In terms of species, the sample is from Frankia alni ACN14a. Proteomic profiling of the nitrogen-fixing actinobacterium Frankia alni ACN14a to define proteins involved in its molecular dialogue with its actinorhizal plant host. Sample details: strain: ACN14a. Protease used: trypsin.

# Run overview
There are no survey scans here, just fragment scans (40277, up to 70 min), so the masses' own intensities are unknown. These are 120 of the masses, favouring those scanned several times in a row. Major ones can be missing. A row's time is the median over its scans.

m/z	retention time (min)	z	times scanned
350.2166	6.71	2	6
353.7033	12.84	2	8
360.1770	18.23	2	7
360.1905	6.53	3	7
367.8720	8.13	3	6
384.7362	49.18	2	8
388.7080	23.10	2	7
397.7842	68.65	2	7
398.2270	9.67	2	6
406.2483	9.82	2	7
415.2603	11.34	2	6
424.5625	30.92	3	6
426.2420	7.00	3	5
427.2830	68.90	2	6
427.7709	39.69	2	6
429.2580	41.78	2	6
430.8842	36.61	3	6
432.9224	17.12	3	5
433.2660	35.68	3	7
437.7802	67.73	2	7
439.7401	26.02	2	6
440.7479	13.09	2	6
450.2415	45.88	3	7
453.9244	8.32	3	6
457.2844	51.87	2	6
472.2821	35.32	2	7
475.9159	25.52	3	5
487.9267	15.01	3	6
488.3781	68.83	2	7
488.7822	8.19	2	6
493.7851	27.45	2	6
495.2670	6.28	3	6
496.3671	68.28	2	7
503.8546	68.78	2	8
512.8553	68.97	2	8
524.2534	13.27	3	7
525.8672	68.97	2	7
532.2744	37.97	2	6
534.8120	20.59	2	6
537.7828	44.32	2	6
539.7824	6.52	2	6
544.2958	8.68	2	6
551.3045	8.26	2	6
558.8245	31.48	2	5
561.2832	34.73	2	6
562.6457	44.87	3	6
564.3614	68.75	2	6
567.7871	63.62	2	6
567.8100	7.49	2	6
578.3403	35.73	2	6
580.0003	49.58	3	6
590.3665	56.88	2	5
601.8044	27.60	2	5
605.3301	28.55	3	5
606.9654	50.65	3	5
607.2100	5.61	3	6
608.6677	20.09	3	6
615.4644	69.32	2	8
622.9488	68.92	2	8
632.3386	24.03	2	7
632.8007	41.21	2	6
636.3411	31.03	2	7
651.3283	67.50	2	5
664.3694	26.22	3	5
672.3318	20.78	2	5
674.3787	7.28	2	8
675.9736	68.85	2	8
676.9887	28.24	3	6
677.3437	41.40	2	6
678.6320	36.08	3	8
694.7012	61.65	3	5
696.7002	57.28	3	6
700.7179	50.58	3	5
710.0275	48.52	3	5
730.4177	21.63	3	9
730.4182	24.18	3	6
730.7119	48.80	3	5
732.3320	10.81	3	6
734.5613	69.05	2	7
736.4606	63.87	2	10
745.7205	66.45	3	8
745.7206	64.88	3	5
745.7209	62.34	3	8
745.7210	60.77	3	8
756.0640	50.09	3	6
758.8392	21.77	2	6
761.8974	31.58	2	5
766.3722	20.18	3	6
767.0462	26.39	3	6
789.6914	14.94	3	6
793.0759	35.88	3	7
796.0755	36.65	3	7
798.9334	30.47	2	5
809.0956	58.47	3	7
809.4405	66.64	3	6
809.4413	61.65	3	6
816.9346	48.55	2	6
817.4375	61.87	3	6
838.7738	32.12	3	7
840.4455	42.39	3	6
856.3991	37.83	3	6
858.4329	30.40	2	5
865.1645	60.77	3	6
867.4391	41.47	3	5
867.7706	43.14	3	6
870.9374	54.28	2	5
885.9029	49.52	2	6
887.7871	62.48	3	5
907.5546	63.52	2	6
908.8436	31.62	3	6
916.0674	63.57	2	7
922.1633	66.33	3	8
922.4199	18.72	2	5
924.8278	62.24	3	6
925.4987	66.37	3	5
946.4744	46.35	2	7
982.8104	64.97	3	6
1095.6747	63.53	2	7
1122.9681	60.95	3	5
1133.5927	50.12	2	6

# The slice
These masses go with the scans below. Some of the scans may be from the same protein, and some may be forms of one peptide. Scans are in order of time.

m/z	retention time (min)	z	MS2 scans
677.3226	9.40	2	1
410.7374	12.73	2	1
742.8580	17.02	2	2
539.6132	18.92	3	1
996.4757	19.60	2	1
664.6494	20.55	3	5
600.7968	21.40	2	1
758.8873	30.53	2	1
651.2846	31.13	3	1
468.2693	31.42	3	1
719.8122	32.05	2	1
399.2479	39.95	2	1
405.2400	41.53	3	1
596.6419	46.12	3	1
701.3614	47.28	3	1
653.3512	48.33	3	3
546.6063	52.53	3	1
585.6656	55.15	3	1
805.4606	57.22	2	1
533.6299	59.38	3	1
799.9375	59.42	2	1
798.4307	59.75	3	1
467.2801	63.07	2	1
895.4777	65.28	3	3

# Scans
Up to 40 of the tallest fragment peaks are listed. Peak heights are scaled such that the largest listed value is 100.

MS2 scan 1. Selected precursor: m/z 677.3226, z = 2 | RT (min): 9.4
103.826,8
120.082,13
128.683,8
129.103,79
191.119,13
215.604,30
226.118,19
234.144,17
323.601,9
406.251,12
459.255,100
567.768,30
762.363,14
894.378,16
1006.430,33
Shortlist:
1. FAKDESTDPQSK at M+1 (strong, 90%)
Annotation: 234.14 y2, 459.26 y4, 762.36 y7, 1006.43 y9, 567.77 y10++, 894.38 b8, 129.10 y1-H2O, 191.12 a2, 226.12 internal-PQ, 120.08 imm(F)

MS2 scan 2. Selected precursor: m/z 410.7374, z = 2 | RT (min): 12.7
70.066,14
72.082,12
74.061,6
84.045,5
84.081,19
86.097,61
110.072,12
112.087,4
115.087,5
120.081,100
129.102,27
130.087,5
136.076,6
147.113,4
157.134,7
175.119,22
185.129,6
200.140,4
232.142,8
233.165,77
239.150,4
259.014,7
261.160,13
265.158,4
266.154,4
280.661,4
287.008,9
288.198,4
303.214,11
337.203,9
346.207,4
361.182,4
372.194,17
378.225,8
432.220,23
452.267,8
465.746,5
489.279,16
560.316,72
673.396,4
Shortlist:
1. FLAADRK (very strong, 99%)
Annotation: 147.11 y1, 303.21 y2, 489.28 y4, 560.32 y5, 280.66 y5++, 673.40 y6, 337.20 y6++, 261.16 b2, 129.10 y1-H2O, 130.09 y1-NH3, 233.17 a2, 157.13 internal-LA-CO, 185.13 internal-LA, 84.08 imm(K-NH3), 86.10 imm(L/I), 112.09 imm(R-NH3), 120.08 imm(F)

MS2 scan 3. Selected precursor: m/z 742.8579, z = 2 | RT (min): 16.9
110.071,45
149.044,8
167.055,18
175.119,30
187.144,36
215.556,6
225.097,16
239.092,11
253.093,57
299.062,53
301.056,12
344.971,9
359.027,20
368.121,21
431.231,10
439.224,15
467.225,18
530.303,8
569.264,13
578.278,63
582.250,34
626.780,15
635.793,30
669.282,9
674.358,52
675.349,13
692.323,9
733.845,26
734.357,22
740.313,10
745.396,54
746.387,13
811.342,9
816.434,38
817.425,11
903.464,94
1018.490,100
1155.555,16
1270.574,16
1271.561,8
Shortlist:
1. TLDHDSAAGSVANAR (very strong, 99%)
Annotation: 175.12 y1, 431.23 y4, 530.30 y5, 674.36 y7, 745.40 y8, 816.43 y9, 903.46 y10, 1018.49 y11, 1155.56 y12, 578.28 y12++, 1270.57 y13, 635.79 y13++, 467.23 b4, 582.25 b5, 669.28 b6, 740.31 b7, 626.78 y13-H2O++, 187.14 a2, 733.85 p-H2O++, 225.10 internal-DH-CO, 253.09 internal-DH, 368.12 internal-DHD, 110.07 imm(H)

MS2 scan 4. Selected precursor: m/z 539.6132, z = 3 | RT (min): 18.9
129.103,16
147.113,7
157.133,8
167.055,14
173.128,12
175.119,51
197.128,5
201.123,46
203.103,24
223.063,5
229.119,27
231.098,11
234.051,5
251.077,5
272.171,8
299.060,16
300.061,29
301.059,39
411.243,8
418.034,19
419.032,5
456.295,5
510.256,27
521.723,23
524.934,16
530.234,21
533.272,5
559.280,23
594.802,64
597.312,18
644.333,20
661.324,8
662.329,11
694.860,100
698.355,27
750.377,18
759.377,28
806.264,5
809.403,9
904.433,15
Shortlist:
1. VETVAGRPSTETVDR (very strong, 99%)
Annotation: 175.12 y1, 904.43 y8, 559.28 y10++, 594.80 y11++, 644.33 y12++, 694.86 y13++, 759.38 y14++, 229.12 b2, 750.38 y14-H2O++, 201.12 a2, 203.10 internal-ET-CO, 231.10 internal-ET

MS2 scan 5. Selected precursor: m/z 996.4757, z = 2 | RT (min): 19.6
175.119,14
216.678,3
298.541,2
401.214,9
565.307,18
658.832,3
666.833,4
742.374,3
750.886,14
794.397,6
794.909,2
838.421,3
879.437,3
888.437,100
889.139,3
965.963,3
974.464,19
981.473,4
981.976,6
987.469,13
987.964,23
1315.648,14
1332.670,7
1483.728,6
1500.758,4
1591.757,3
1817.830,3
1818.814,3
Shortlist:
1. TDTSSPAPASSQAYARPER (strong, 90%)
Annotation: 175.12 y1, 401.21 y3, 1332.67 y12, 666.83 y12++, 1500.76 y14, 750.89 y14++, 794.40 y15++, 888.44 y17++, 1817.83 b18, 1315.65 y12-NH3, 1483.73 y14-NH3, 742.37 y14-NH3++, 879.44 y17-H2O++, 987.47 p-H2O++, 987.96 p-NH3++

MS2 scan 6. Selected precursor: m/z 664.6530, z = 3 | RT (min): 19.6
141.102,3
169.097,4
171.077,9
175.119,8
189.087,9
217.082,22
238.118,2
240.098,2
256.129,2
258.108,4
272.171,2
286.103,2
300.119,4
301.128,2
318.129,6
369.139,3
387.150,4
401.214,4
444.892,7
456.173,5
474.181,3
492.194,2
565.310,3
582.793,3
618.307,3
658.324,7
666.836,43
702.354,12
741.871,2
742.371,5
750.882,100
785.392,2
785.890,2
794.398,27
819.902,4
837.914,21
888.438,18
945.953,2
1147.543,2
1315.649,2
The same neutral mass as scan 5, in a different charge state and at about the same time. The peaks in common include that scan's y1, y3, y12++, y14++, y15++ and y17++.
Shortlist:
1. TDTSSPAPASSQAYARPER (very strong, 99%)
Annotation: 175.12 y1, 401.21 y3, 582.79 y10++, 618.31 y11++, 666.84 y12++, 702.35 y13++, 750.88 y14++, 794.40 y15++, 837.91 y16++, 888.44 y17++, 945.95 y18++, 217.08 b2, 318.13 b3, 492.19 b5, 1147.54 y10-NH3, 1315.65 y12-NH3, 658.32 y12-NH3++, 741.87 y14-H2O++, 742.37 y14-NH3++, 785.39 y15-H2O++, 785.89 y15-NH3++, 300.12 b3-H2O, 387.15 b4-H2O, 474.18 b5-H2O, 189.09 a2, 141.10 internal-PA-CO, 169.10 internal-PA, 238.12 internal-SPA-H2O, 256.13 internal-SPA

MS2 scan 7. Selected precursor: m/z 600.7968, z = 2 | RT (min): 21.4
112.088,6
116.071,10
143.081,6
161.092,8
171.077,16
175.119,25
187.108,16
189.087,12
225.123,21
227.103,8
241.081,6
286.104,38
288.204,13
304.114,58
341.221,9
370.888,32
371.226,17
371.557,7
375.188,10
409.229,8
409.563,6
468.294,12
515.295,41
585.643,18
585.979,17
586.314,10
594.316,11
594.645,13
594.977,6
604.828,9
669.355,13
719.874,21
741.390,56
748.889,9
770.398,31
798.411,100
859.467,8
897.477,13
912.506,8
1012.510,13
Shortlist:
1. STDVGPEPVSGR (very strong, 99%)
Annotation: 175.12 y1, 515.30 y5, 741.39 y7, 798.41 y8, 897.48 y9, 1012.51 y10, 189.09 b2, 304.11 b3, 171.08 b2-H2O, 286.10 b3-H2O, 161.09 a2, 187.11 internal-VS, 227.10 internal-PE, 112.09 imm(R-NH3)

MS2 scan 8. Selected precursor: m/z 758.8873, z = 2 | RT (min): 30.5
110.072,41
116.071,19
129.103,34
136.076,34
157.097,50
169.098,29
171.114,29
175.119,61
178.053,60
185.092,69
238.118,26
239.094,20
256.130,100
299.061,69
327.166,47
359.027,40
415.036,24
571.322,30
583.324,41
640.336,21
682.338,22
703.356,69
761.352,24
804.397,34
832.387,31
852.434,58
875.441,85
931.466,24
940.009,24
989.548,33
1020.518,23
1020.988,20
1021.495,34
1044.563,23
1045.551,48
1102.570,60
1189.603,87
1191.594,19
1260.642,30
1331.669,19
Shortlist:
1. TTAAQLVAGNGAATDR (strong, 90%)
Annotation: 175.12 y1, 761.35 y8, 832.39 y9, 931.47 y10, 1044.56 y11, 185.09 b2-H2O, 256.13 b3-H2O, 327.17 b4-H2O

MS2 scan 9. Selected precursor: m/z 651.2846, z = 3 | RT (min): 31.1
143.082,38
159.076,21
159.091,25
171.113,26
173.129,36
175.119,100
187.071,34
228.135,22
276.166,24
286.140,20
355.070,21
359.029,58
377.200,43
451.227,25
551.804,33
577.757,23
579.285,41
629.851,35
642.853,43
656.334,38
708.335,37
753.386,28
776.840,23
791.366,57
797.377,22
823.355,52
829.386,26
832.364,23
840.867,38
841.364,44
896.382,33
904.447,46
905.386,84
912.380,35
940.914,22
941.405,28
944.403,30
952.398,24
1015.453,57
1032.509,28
Shortlist:
1. AAEQEREWEDEQFER (very strong, 99%)
Annotation: 175.12 y1, 451.23 y3, 579.29 y4, 708.34 y5, 823.36 y6, 952.40 y7, 776.84 y11++, 840.87 y12++, 905.39 y13++, 940.91 y14++, 143.08 b2, 832.36 y12-NH3++, 896.38 y13-H2O++, 159.09 imm(W), 841.36 y12++ iso1

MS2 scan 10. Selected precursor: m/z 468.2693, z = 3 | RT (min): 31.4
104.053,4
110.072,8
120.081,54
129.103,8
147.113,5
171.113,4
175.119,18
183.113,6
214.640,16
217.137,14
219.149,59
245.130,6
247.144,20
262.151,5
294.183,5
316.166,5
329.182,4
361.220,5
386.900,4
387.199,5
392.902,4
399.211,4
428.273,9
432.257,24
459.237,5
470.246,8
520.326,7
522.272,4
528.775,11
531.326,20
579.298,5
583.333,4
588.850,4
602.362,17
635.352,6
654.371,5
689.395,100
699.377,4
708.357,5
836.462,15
Shortlist:
1. LAHEALIALAHSR at M+1 (very strong, 99%)
Annotation: 175.12 y1, 262.15 y2, 399.21 y3, 470.25 y4, 583.33 y5, 654.37 y6, 522.27 b5, 635.35 b6, 432.26 y8-NH3++, 110.07 imm(H)

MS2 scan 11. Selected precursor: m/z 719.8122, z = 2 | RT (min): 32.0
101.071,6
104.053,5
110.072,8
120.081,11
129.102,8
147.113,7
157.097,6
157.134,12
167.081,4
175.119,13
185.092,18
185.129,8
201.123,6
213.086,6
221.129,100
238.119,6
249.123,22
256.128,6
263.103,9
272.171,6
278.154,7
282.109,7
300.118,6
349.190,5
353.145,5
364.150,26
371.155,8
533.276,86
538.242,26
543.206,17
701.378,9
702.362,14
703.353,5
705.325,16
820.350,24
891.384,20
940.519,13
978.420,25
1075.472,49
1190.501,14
Shortlist:
1. TFDPSADGDPSAMK (very strong, 99%)
Annotation: 147.11 y1, 278.15 y2, 349.19 y3, 533.28 y5, 705.33 y7, 820.35 y8, 891.38 y9, 978.42 y10, 1075.47 y11, 538.24 y11++, 1190.50 y12, 249.12 b2, 364.15 b3, 129.10 y1-H2O, 221.13 a2, 157.10 internal-PS-CO, 167.08 internal-PS-H2O, 185.09 internal-PS, 213.09 internal-DP, 238.12 internal-PSA-H2O, 256.13 internal-PSA, 263.10 internal-FD, 282.11 internal-DPS-H2O, 300.12 internal-DPS, 371.16 internal-DPSA, 543.21 internal-PSADGD, 104.05 imm(M), 120.08 imm(F)

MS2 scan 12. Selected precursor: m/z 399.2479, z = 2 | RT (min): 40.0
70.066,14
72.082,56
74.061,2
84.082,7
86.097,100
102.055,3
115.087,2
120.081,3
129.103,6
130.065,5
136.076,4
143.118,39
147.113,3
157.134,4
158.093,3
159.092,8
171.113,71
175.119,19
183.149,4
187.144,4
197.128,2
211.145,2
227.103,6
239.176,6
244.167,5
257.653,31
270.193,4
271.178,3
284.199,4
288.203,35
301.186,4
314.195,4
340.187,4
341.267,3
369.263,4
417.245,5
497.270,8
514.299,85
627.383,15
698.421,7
Shortlist:
1. VALPELR (very strong, 99%)
Annotation: 175.12 y1, 288.20 y2, 417.25 y3, 514.30 y4, 257.65 y4++, 627.38 y5, 314.20 y5++, 698.42 y6, 171.11 b2, 284.20 b3, 158.09 y1-NH3, 270.19 y2-H2O, 271.18 y2-NH3, 497.27 y4-NH3, 143.12 a2, 183.15 internal-LP-CO, 211.15 internal-LP, 227.10 internal-PE, 340.19 internal-LPE, 70.07 imm(P), 72.08 imm(V), 86.10 imm(L/I), 102.06 imm(E)

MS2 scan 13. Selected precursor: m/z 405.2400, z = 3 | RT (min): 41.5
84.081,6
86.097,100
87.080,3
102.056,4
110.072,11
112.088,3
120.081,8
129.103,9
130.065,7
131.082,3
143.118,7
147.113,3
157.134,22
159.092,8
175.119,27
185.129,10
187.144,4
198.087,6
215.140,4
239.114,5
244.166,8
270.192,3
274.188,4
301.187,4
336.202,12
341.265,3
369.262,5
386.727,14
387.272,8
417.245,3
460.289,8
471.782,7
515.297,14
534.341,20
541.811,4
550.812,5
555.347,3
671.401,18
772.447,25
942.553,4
Shortlist:
1. IASGITHFLVR (very strong, 99%)
Annotation: 175.12 y1, 274.19 y2, 387.27 y3, 534.34 y4, 671.40 y5, 336.20 y5++, 772.45 y6, 386.73 y6++, 942.55 y8, 471.78 y8++, 515.30 y9++, 550.81 y10++, 185.13 b2, 369.26 y3-H2O, 541.81 y10-H2O++, 157.13 a2, 244.17 a3, 187.14 internal-IT-CO, 215.14 internal-IT, 239.11 internal-TH, 86.10 imm(L/I), 110.07 imm(H), 112.09 imm(R-NH3), 120.08 imm(F)

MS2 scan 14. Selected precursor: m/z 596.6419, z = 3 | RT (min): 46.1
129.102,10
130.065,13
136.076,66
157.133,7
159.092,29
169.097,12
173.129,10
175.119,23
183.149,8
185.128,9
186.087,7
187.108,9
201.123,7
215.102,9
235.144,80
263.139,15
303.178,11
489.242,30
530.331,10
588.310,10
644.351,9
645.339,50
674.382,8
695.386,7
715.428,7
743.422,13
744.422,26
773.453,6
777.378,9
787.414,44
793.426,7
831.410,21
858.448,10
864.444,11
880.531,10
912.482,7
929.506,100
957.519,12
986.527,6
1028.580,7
Shortlist:
1. VDPNRIYVWGVGEGAR (very strong, 99%)
Annotation: 175.12 y1, 303.18 y3, 489.24 y5, 588.31 y6, 831.41 y8, 787.41 y14++, 215.10 b2, 695.39 b6, 858.45 b7, 957.52 b8, 187.11 a2, 644.35 internal-PNRIY, 743.42 internal-PNRIYV, 136.08 imm(Y), 159.09 imm(W)
Looks chimeric with: YVGQVDELLR (2+), giving 263.14 b2, 530.33 y4, 744.42 y6, 929.51 y8, 1028.58 y9

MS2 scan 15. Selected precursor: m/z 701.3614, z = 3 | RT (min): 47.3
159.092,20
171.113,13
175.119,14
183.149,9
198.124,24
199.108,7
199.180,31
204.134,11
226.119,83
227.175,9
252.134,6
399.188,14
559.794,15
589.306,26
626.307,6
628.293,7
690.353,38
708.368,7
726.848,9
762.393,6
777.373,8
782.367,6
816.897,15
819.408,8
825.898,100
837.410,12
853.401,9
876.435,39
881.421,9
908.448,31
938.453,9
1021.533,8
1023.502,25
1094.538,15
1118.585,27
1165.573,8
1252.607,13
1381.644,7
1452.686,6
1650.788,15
Shortlist:
1. LLPQPTAESAAFWTGGRDGK (very strong, 99%)
Annotation: 204.13 y2, 589.31 y6, 690.35 y7, 876.44 y8, 1023.50 y9, 1094.54 y10, 1165.57 y11, 1252.61 y12, 1381.64 y13, 1452.69 y14, 726.85 y14++, 777.37 y15++, 1650.79 y16, 825.90 y16++, 938.45 y18++, 227.18 b2, 816.90 y16-H2O++, 881.42 y17-NH3++, 199.18 a2, 198.12 internal-PQ-CO, 199.11 internal-PT, 226.12 internal-PQ, 399.19 internal-PTAE, 159.09 imm(W)
Looks chimeric with: VANPIAEDAAYLR (2+), giving 171.11 b2, 175.12 y1, 708.37 y6, 837.41 y7, 908.45 y8, 1021.53 y9, 1118.59 y10

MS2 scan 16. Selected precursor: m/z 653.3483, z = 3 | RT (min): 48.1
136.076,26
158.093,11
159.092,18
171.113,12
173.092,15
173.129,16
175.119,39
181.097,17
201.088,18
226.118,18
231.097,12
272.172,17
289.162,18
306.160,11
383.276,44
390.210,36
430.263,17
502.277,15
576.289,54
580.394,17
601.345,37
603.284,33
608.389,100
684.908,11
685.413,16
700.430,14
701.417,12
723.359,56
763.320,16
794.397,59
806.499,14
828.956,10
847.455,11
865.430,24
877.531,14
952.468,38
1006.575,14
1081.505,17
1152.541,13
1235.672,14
Shortlist:
1. RLLPQPTAESAAFWTGGR (very strong, 99%)
Annotation: 175.12 y1, 289.16 y3, 390.21 y4, 576.29 y5, 723.36 y6, 794.40 y7, 865.43 y8, 952.47 y9, 1081.51 y10, 1152.54 y11, 383.28 b3, 608.39 b5, 806.50 b7, 877.53 b8, 1006.58 b9, 1235.67 b12, 158.09 y1-NH3, 430.26 b8-H2O++, 580.39 a5, 173.09 internal-TA, 201.09 internal-AE, 226.12 internal-PQ, 159.09 imm(W)

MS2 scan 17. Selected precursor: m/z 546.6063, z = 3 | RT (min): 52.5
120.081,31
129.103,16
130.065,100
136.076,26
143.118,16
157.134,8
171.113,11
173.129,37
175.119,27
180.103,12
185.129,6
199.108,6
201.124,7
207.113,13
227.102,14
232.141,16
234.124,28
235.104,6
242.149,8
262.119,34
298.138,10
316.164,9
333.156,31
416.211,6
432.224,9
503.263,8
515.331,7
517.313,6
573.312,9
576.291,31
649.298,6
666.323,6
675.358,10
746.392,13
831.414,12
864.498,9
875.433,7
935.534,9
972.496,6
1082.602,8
Shortlist:
1. NFAVAYPEAVGGTWR (very strong, 99%)
Annotation: 175.12 y1, 576.29 y5, 675.36 y6, 746.39 y7, 875.43 y8, 972.50 y9, 262.12 b2, 333.16 b3, 432.22 b4, 503.26 b5, 666.32 b6, 649.30 b6-NH3, 234.12 a2, 143.12 internal-AV-CO, 171.11 internal-AV, 199.11 internal-PE-CO, 227.10 internal-PE, 242.15 internal-AVA, 298.14 internal-PEA, 120.08 imm(F), 136.08 imm(Y)
Looks chimeric with: SLNNQFASFIDKVR (3+), giving 201.12 b2, 517.31 y4, 864.50 y7, 935.53 y8, 1082.60 y9

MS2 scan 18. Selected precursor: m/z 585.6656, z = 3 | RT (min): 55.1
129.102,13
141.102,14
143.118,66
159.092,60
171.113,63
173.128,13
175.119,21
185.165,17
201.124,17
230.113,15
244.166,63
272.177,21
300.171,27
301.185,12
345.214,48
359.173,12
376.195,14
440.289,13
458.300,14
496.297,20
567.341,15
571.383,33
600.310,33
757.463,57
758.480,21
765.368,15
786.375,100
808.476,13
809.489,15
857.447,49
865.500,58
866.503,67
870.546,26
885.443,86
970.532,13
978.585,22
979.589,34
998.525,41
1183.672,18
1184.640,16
Shortlist:
1. RQLSDEGVIWLLTPK (very strong, 99%)
Annotation: 244.17 y2, 345.21 y3, 458.30 y4, 571.38 y5, 757.46 y6, 870.55 y7, 600.31 b5, 786.38 b7, 885.44 b8, 998.53 b9, 129.10 y1-H2O, 440.29 y4-H2O, 857.45 a8, 970.53 a9, 173.13 internal-LS-CO, 201.12 internal-LS, 272.18 internal-IW-CO, 300.17 internal-IW, 159.09 imm(W)

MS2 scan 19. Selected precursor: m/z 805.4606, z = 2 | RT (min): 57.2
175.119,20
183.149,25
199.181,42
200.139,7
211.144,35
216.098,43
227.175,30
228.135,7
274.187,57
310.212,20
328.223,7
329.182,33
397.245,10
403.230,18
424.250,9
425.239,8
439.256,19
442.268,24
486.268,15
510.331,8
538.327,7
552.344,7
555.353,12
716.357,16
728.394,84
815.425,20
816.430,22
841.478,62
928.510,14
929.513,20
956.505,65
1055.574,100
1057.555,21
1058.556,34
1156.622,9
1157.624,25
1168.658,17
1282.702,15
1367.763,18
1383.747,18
Shortlist:
1. LITNIVDIPLDEVR (very strong, 99%)
Annotation: 175.12 y1, 274.19 y2, 403.23 y3, 728.39 y6, 841.48 y7, 956.51 y8, 1055.57 y9, 1168.66 y10, 1282.70 y11, 1383.75 y12, 227.18 b2, 328.22 b3, 442.27 b4, 555.35 b5, 310.21 b3-H2O, 425.24 b4-NH3, 538.33 b5-NH3, 199.18 a2, 183.15 internal-IP-CO, 200.14 internal-NI-CO, 211.14 internal-IP, 216.10 internal-TN, 228.14 internal-NI, 329.18 internal-ITN, 439.26 internal-DIPL

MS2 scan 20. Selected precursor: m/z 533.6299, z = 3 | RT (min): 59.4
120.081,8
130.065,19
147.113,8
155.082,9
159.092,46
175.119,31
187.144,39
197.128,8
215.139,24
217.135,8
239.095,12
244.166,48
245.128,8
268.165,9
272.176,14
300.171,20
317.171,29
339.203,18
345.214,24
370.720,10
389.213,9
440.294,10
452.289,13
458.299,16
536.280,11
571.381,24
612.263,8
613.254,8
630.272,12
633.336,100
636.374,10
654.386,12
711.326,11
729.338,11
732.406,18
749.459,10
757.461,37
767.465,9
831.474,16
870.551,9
Compared with scan 18, the neutral mass is about 156.11 Da lighter. Shared peaks include that scan's y2, y3, y4, y5, y6 and y7. Moved by the same mass: scan 18's b7 to 630.27 (b6 here), b8 to 729.34 (b7 here).
Shortlist:
1. QLSDEGVIWLLTPK (very strong, 99%)
Annotation: 147.11 y1, 244.17 y2, 345.21 y3, 458.30 y4, 571.38 y5, 757.46 y6, 870.55 y7, 630.27 b6, 729.34 b7, 440.29 y4-H2O, 370.72 y6-NH3++, 612.26 b6-H2O, 613.25 b6-NH3, 711.33 b7-H2O, 159.09 imm(W)

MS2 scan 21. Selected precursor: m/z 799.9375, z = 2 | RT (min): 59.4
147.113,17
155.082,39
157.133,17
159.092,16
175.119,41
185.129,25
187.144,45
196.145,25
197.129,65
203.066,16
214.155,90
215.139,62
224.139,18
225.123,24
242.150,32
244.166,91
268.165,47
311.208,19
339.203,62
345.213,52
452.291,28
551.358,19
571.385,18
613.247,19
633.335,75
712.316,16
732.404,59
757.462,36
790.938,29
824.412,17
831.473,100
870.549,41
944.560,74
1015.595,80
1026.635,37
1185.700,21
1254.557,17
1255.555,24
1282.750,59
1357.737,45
Same neutral mass as scan 20, in a different charge state and at about the same time. Shared peaks include scan 20's y1, y2, y3, y5, y6 and y7.
Shortlist:
1. QLSDEGVIWLLTPK (strong, 90%)
Annotation: 147.11 y1, 244.17 y2, 345.21 y3, 571.39 y5, 757.46 y6, 870.55 y7, 1026.64 y9, 1357.74 y12, 242.15 b2, 224.14 b2-H2O, 225.12 b2-NH3, 613.25 b6-NH3, 712.32 b7-NH3, 824.41 b8-H2O, 214.16 a2, 790.94 p-H2O++, 159.09 imm(W)
Looks chimeric with: TLTPGLAIVVPFVDR (2+), giving 175.12 y1, 215.14 b2, 633.34 y5, 732.40 y6, 831.47 y7, 944.56 y8, 1015.60 y9, 1185.70 y11, 1282.75 y12

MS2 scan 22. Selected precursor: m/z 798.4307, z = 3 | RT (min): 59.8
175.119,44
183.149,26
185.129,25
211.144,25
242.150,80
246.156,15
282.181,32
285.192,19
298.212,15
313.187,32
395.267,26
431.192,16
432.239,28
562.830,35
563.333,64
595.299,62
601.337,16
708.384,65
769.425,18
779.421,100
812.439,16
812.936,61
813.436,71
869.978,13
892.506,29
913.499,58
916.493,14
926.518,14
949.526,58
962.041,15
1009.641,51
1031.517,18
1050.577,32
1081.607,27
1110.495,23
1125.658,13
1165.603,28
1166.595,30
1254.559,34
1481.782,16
Shortlist:
1. AGLAPLKDFPAFDTGLALYWAR (very strong, 99%)
Annotation: 175.12 y1, 246.16 y2, 432.24 y3, 595.30 y4, 708.38 y5, 779.42 y6, 892.51 y7, 949.53 y8, 1050.58 y9, 1165.60 y10, 242.15 b3, 313.19 b4, 1081.61 b11, 285.19 a4, 183.15 internal-PL-CO, 185.13 internal-LA, 211.14 internal-PL, 282.18 internal-LAP, 298.21 internal-LAL, 395.27 internal-LAPL, 431.19 internal-DFPA, 601.34 internal-PLKDF

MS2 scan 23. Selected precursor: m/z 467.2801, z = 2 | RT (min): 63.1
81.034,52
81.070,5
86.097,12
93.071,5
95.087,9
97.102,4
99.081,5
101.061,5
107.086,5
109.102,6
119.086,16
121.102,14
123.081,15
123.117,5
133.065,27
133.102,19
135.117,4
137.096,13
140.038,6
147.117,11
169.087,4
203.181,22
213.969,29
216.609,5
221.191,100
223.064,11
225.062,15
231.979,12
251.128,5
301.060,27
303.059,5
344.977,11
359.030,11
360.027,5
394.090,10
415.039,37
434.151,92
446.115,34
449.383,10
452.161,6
Shortlist: no confident match

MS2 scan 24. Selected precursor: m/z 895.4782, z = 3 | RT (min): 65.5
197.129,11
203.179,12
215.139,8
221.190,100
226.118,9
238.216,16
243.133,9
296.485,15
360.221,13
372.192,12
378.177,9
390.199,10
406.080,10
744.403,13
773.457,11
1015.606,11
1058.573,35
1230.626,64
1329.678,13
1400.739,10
Shortlist: unidentified

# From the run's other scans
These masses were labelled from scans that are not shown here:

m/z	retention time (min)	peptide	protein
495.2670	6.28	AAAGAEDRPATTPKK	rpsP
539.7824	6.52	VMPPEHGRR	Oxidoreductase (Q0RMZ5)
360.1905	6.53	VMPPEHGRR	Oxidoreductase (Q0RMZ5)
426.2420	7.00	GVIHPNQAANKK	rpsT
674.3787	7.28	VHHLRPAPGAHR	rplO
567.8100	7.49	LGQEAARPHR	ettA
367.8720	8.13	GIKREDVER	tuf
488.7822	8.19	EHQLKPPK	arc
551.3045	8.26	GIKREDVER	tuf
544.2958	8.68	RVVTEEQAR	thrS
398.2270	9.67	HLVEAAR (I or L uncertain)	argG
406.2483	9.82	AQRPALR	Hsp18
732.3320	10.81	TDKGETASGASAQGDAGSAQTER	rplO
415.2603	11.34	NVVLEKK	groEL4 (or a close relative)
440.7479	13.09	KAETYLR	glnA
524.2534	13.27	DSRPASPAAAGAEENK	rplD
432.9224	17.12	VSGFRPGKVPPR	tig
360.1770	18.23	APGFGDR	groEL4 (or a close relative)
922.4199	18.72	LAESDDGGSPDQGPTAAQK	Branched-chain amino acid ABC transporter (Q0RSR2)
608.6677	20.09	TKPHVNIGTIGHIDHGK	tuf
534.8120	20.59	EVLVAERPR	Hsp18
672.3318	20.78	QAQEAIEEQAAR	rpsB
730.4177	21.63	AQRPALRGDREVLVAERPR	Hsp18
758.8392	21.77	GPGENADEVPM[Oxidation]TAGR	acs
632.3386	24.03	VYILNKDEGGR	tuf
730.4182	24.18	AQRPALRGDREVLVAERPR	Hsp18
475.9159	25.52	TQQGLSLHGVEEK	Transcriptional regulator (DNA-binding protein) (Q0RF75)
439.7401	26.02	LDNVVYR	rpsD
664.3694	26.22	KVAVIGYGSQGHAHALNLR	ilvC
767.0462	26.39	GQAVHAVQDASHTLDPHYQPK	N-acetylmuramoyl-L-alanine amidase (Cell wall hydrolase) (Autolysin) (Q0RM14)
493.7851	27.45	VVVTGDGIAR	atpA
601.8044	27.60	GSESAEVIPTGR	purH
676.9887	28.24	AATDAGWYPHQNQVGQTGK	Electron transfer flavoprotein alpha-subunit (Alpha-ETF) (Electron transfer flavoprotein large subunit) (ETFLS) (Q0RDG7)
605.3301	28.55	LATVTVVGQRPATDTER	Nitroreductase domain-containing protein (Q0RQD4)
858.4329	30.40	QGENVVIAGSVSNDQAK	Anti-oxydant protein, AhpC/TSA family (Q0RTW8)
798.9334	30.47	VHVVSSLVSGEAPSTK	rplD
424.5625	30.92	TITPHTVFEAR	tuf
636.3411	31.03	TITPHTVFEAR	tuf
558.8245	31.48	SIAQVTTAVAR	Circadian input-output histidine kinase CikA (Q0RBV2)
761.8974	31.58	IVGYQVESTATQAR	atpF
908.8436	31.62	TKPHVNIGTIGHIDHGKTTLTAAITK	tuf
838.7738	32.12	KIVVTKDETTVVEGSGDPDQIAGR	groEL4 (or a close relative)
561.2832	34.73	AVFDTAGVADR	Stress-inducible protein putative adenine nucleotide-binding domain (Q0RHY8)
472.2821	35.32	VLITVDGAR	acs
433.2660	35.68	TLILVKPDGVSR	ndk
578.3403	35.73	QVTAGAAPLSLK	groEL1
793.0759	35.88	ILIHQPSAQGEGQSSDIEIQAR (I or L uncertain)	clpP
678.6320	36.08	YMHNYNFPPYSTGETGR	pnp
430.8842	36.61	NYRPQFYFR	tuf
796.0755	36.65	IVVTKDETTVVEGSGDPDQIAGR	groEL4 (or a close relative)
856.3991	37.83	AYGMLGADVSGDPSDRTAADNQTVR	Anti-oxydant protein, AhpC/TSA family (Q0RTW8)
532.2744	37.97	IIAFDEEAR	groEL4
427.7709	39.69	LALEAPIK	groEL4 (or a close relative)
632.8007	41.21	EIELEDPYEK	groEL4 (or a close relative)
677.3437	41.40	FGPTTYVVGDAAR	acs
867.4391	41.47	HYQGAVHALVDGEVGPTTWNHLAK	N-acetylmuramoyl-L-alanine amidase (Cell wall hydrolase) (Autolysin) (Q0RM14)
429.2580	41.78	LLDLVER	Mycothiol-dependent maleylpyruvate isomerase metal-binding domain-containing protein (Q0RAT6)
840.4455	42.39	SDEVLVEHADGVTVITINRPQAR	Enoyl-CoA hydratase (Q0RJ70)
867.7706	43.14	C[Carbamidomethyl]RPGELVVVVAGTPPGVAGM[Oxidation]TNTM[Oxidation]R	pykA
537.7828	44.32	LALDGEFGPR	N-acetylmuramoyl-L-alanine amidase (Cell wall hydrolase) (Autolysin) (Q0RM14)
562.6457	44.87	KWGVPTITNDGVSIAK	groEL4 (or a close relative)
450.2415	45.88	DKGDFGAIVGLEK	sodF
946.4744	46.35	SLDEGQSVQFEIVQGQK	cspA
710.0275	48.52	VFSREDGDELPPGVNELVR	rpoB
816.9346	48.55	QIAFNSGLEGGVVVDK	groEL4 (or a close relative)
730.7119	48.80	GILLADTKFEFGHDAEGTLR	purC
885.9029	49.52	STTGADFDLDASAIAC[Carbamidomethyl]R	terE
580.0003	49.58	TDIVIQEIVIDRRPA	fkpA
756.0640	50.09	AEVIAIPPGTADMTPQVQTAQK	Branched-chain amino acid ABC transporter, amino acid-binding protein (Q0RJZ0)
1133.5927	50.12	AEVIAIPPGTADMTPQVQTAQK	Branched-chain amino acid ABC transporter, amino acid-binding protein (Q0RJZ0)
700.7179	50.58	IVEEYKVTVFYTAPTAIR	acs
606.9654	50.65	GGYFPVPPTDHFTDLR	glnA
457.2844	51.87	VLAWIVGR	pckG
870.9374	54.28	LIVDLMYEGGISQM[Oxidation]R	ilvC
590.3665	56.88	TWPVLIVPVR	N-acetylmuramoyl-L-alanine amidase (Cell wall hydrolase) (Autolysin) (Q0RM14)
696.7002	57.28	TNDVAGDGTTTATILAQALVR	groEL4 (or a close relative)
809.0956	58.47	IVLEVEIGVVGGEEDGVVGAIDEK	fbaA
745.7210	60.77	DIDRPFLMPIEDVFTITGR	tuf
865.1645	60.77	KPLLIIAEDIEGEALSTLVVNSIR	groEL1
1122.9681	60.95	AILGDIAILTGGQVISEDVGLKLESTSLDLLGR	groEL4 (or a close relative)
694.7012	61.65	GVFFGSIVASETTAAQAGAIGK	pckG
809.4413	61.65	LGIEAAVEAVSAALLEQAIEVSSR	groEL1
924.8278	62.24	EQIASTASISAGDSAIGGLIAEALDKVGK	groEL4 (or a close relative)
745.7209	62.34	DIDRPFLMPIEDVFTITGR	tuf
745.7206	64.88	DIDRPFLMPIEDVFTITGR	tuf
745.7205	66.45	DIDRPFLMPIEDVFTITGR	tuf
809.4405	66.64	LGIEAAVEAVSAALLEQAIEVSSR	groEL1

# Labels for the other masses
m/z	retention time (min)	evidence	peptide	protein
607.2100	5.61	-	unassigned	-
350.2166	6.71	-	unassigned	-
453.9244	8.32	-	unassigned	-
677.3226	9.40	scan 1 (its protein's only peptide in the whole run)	FAKDESTDPQSK at M+1	Peptidase S8/S53 domain-containing protein (Q0RSI1) (rests on one peptide)
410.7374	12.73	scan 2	FLAADRK	Orc1-like AAA ATPase domain-containing protein (Q0RC87)
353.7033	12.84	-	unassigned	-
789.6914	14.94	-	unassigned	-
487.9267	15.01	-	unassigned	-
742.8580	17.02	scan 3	TLDHDSAAGSVANAR	Plasmid partitioning protein (Q0RSZ0)
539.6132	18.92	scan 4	VETVAGRPSTETVDR	non-specific serine/threonine protein kinase (Q0REH1)
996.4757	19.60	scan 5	TDTSSPAPASSQAYARPER	DUF35 domain-containing protein (Q0RK24)
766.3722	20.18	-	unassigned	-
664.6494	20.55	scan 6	TDTSSPAPASSQAYARPER	DUF35 domain-containing protein (Q0RK24)
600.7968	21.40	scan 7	STDVGPEPVSGR	DUF35 domain-containing protein (Q0RK24)
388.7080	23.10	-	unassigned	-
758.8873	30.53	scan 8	TTAAQLVAGNGAATDR	non-specific serine/threonine protein kinase (Q0REH1)
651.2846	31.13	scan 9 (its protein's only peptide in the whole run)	AAEQEREWEDEQFER	Uncharacterized protein (Q0RKI1) (rests on one peptide)
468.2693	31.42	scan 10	LAHEALIALAHSR at M+1	Orc1-like AAA ATPase domain-containing protein (Q0RC87)
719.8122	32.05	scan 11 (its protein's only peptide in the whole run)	TFDPSADGDPSAMK	Phytase-like domain-containing protein (Q0RQK0) (rests on one peptide)
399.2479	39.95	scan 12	VALPELR	Orc1-like AAA ATPase domain-containing protein (Q0RC87)
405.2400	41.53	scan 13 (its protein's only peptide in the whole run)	IASGITHFLVR	Coenzyme F420-dependent N(5), N(10)-methylenetetrahydromethanopterin reductase (Q0RKE0) (rests on one peptide)
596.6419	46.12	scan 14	VDPNRIYVWGVGEGAR	Plasmid partitioning protein (Q0RSZ0)
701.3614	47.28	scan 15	LLPQPTAESAAFWTGGRDGK	DUF35 domain-containing protein (Q0RK24)
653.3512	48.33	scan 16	RLLPQPTAESAAFWTGGR	DUF35 domain-containing protein (Q0RK24)
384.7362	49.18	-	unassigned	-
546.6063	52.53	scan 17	NFAVAYPEAVGGTWR	Plasmid partitioning protein (Q0RSZ0)
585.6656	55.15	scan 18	RQLSDEGVIWLLTPK	DUF3052 domain-containing protein (Q0RFQ3)
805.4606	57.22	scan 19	LITNIVDIPLDEVR	DUF35 domain-containing protein (Q0RK24)
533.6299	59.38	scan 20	QLSDEGVIWLLTPK	DUF3052 domain-containing protein (Q0RFQ3)
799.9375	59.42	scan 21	QLSDEGVIWLLTPK	DUF3052 domain-containing protein (Q0RFQ3)
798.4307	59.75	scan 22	AGLAPLKDFPAFDTGLALYWAR	Orc1-like AAA ATPase domain-containing protein (Q0RC87)
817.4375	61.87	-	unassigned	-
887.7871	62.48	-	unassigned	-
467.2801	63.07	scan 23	unassigned	-
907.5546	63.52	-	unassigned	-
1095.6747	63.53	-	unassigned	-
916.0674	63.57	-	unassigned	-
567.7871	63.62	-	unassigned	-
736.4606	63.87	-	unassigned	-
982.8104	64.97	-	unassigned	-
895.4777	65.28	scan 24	unassigned	-
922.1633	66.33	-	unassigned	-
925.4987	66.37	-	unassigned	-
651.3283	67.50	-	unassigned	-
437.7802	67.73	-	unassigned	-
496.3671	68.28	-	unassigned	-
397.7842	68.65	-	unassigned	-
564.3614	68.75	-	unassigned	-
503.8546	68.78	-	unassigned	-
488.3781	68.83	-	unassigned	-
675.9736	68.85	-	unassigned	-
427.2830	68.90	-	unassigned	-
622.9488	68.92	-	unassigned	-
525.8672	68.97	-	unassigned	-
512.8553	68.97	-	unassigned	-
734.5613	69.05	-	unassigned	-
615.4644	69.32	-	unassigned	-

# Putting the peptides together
- Scans 2, 10, 12 and 22: 4 peptides of Orc1-like AAA ATPase domain-containing protein (FRAAL6317, Q0RC87). These scans cover residues 83-89, 115-136, 430-436 and 639-651 of its 874 residues.
- Scans 3, 14 and 17: 3 peptides of Plasmid partitioning protein (FRAAL0639, Q0RSZ0). These scans cover residues 88-117 and 143-158 of its 222 residues.
- Scans 4 and 8: 2 peptides of non-specific serine/threonine protein kinase (FRAAL5506, Q0REH1). These scans cover residues 531-545 and 616-631 of its 816 residues.
- Scans 5, 6, 7, 15, 16 and 19: 5 peptides of DUF35 domain-containing protein (FRAAL3492, Q0RK24). These scans cover residues 2-41, 66-77 and 113-126 of its 165 residues.
- Scans 18, 20 and 21: 2 peptides of DUF3052 domain-containing protein (FRAAL5048, Q0RFQ3). These scans cover residues 82-96 of its 145 residues.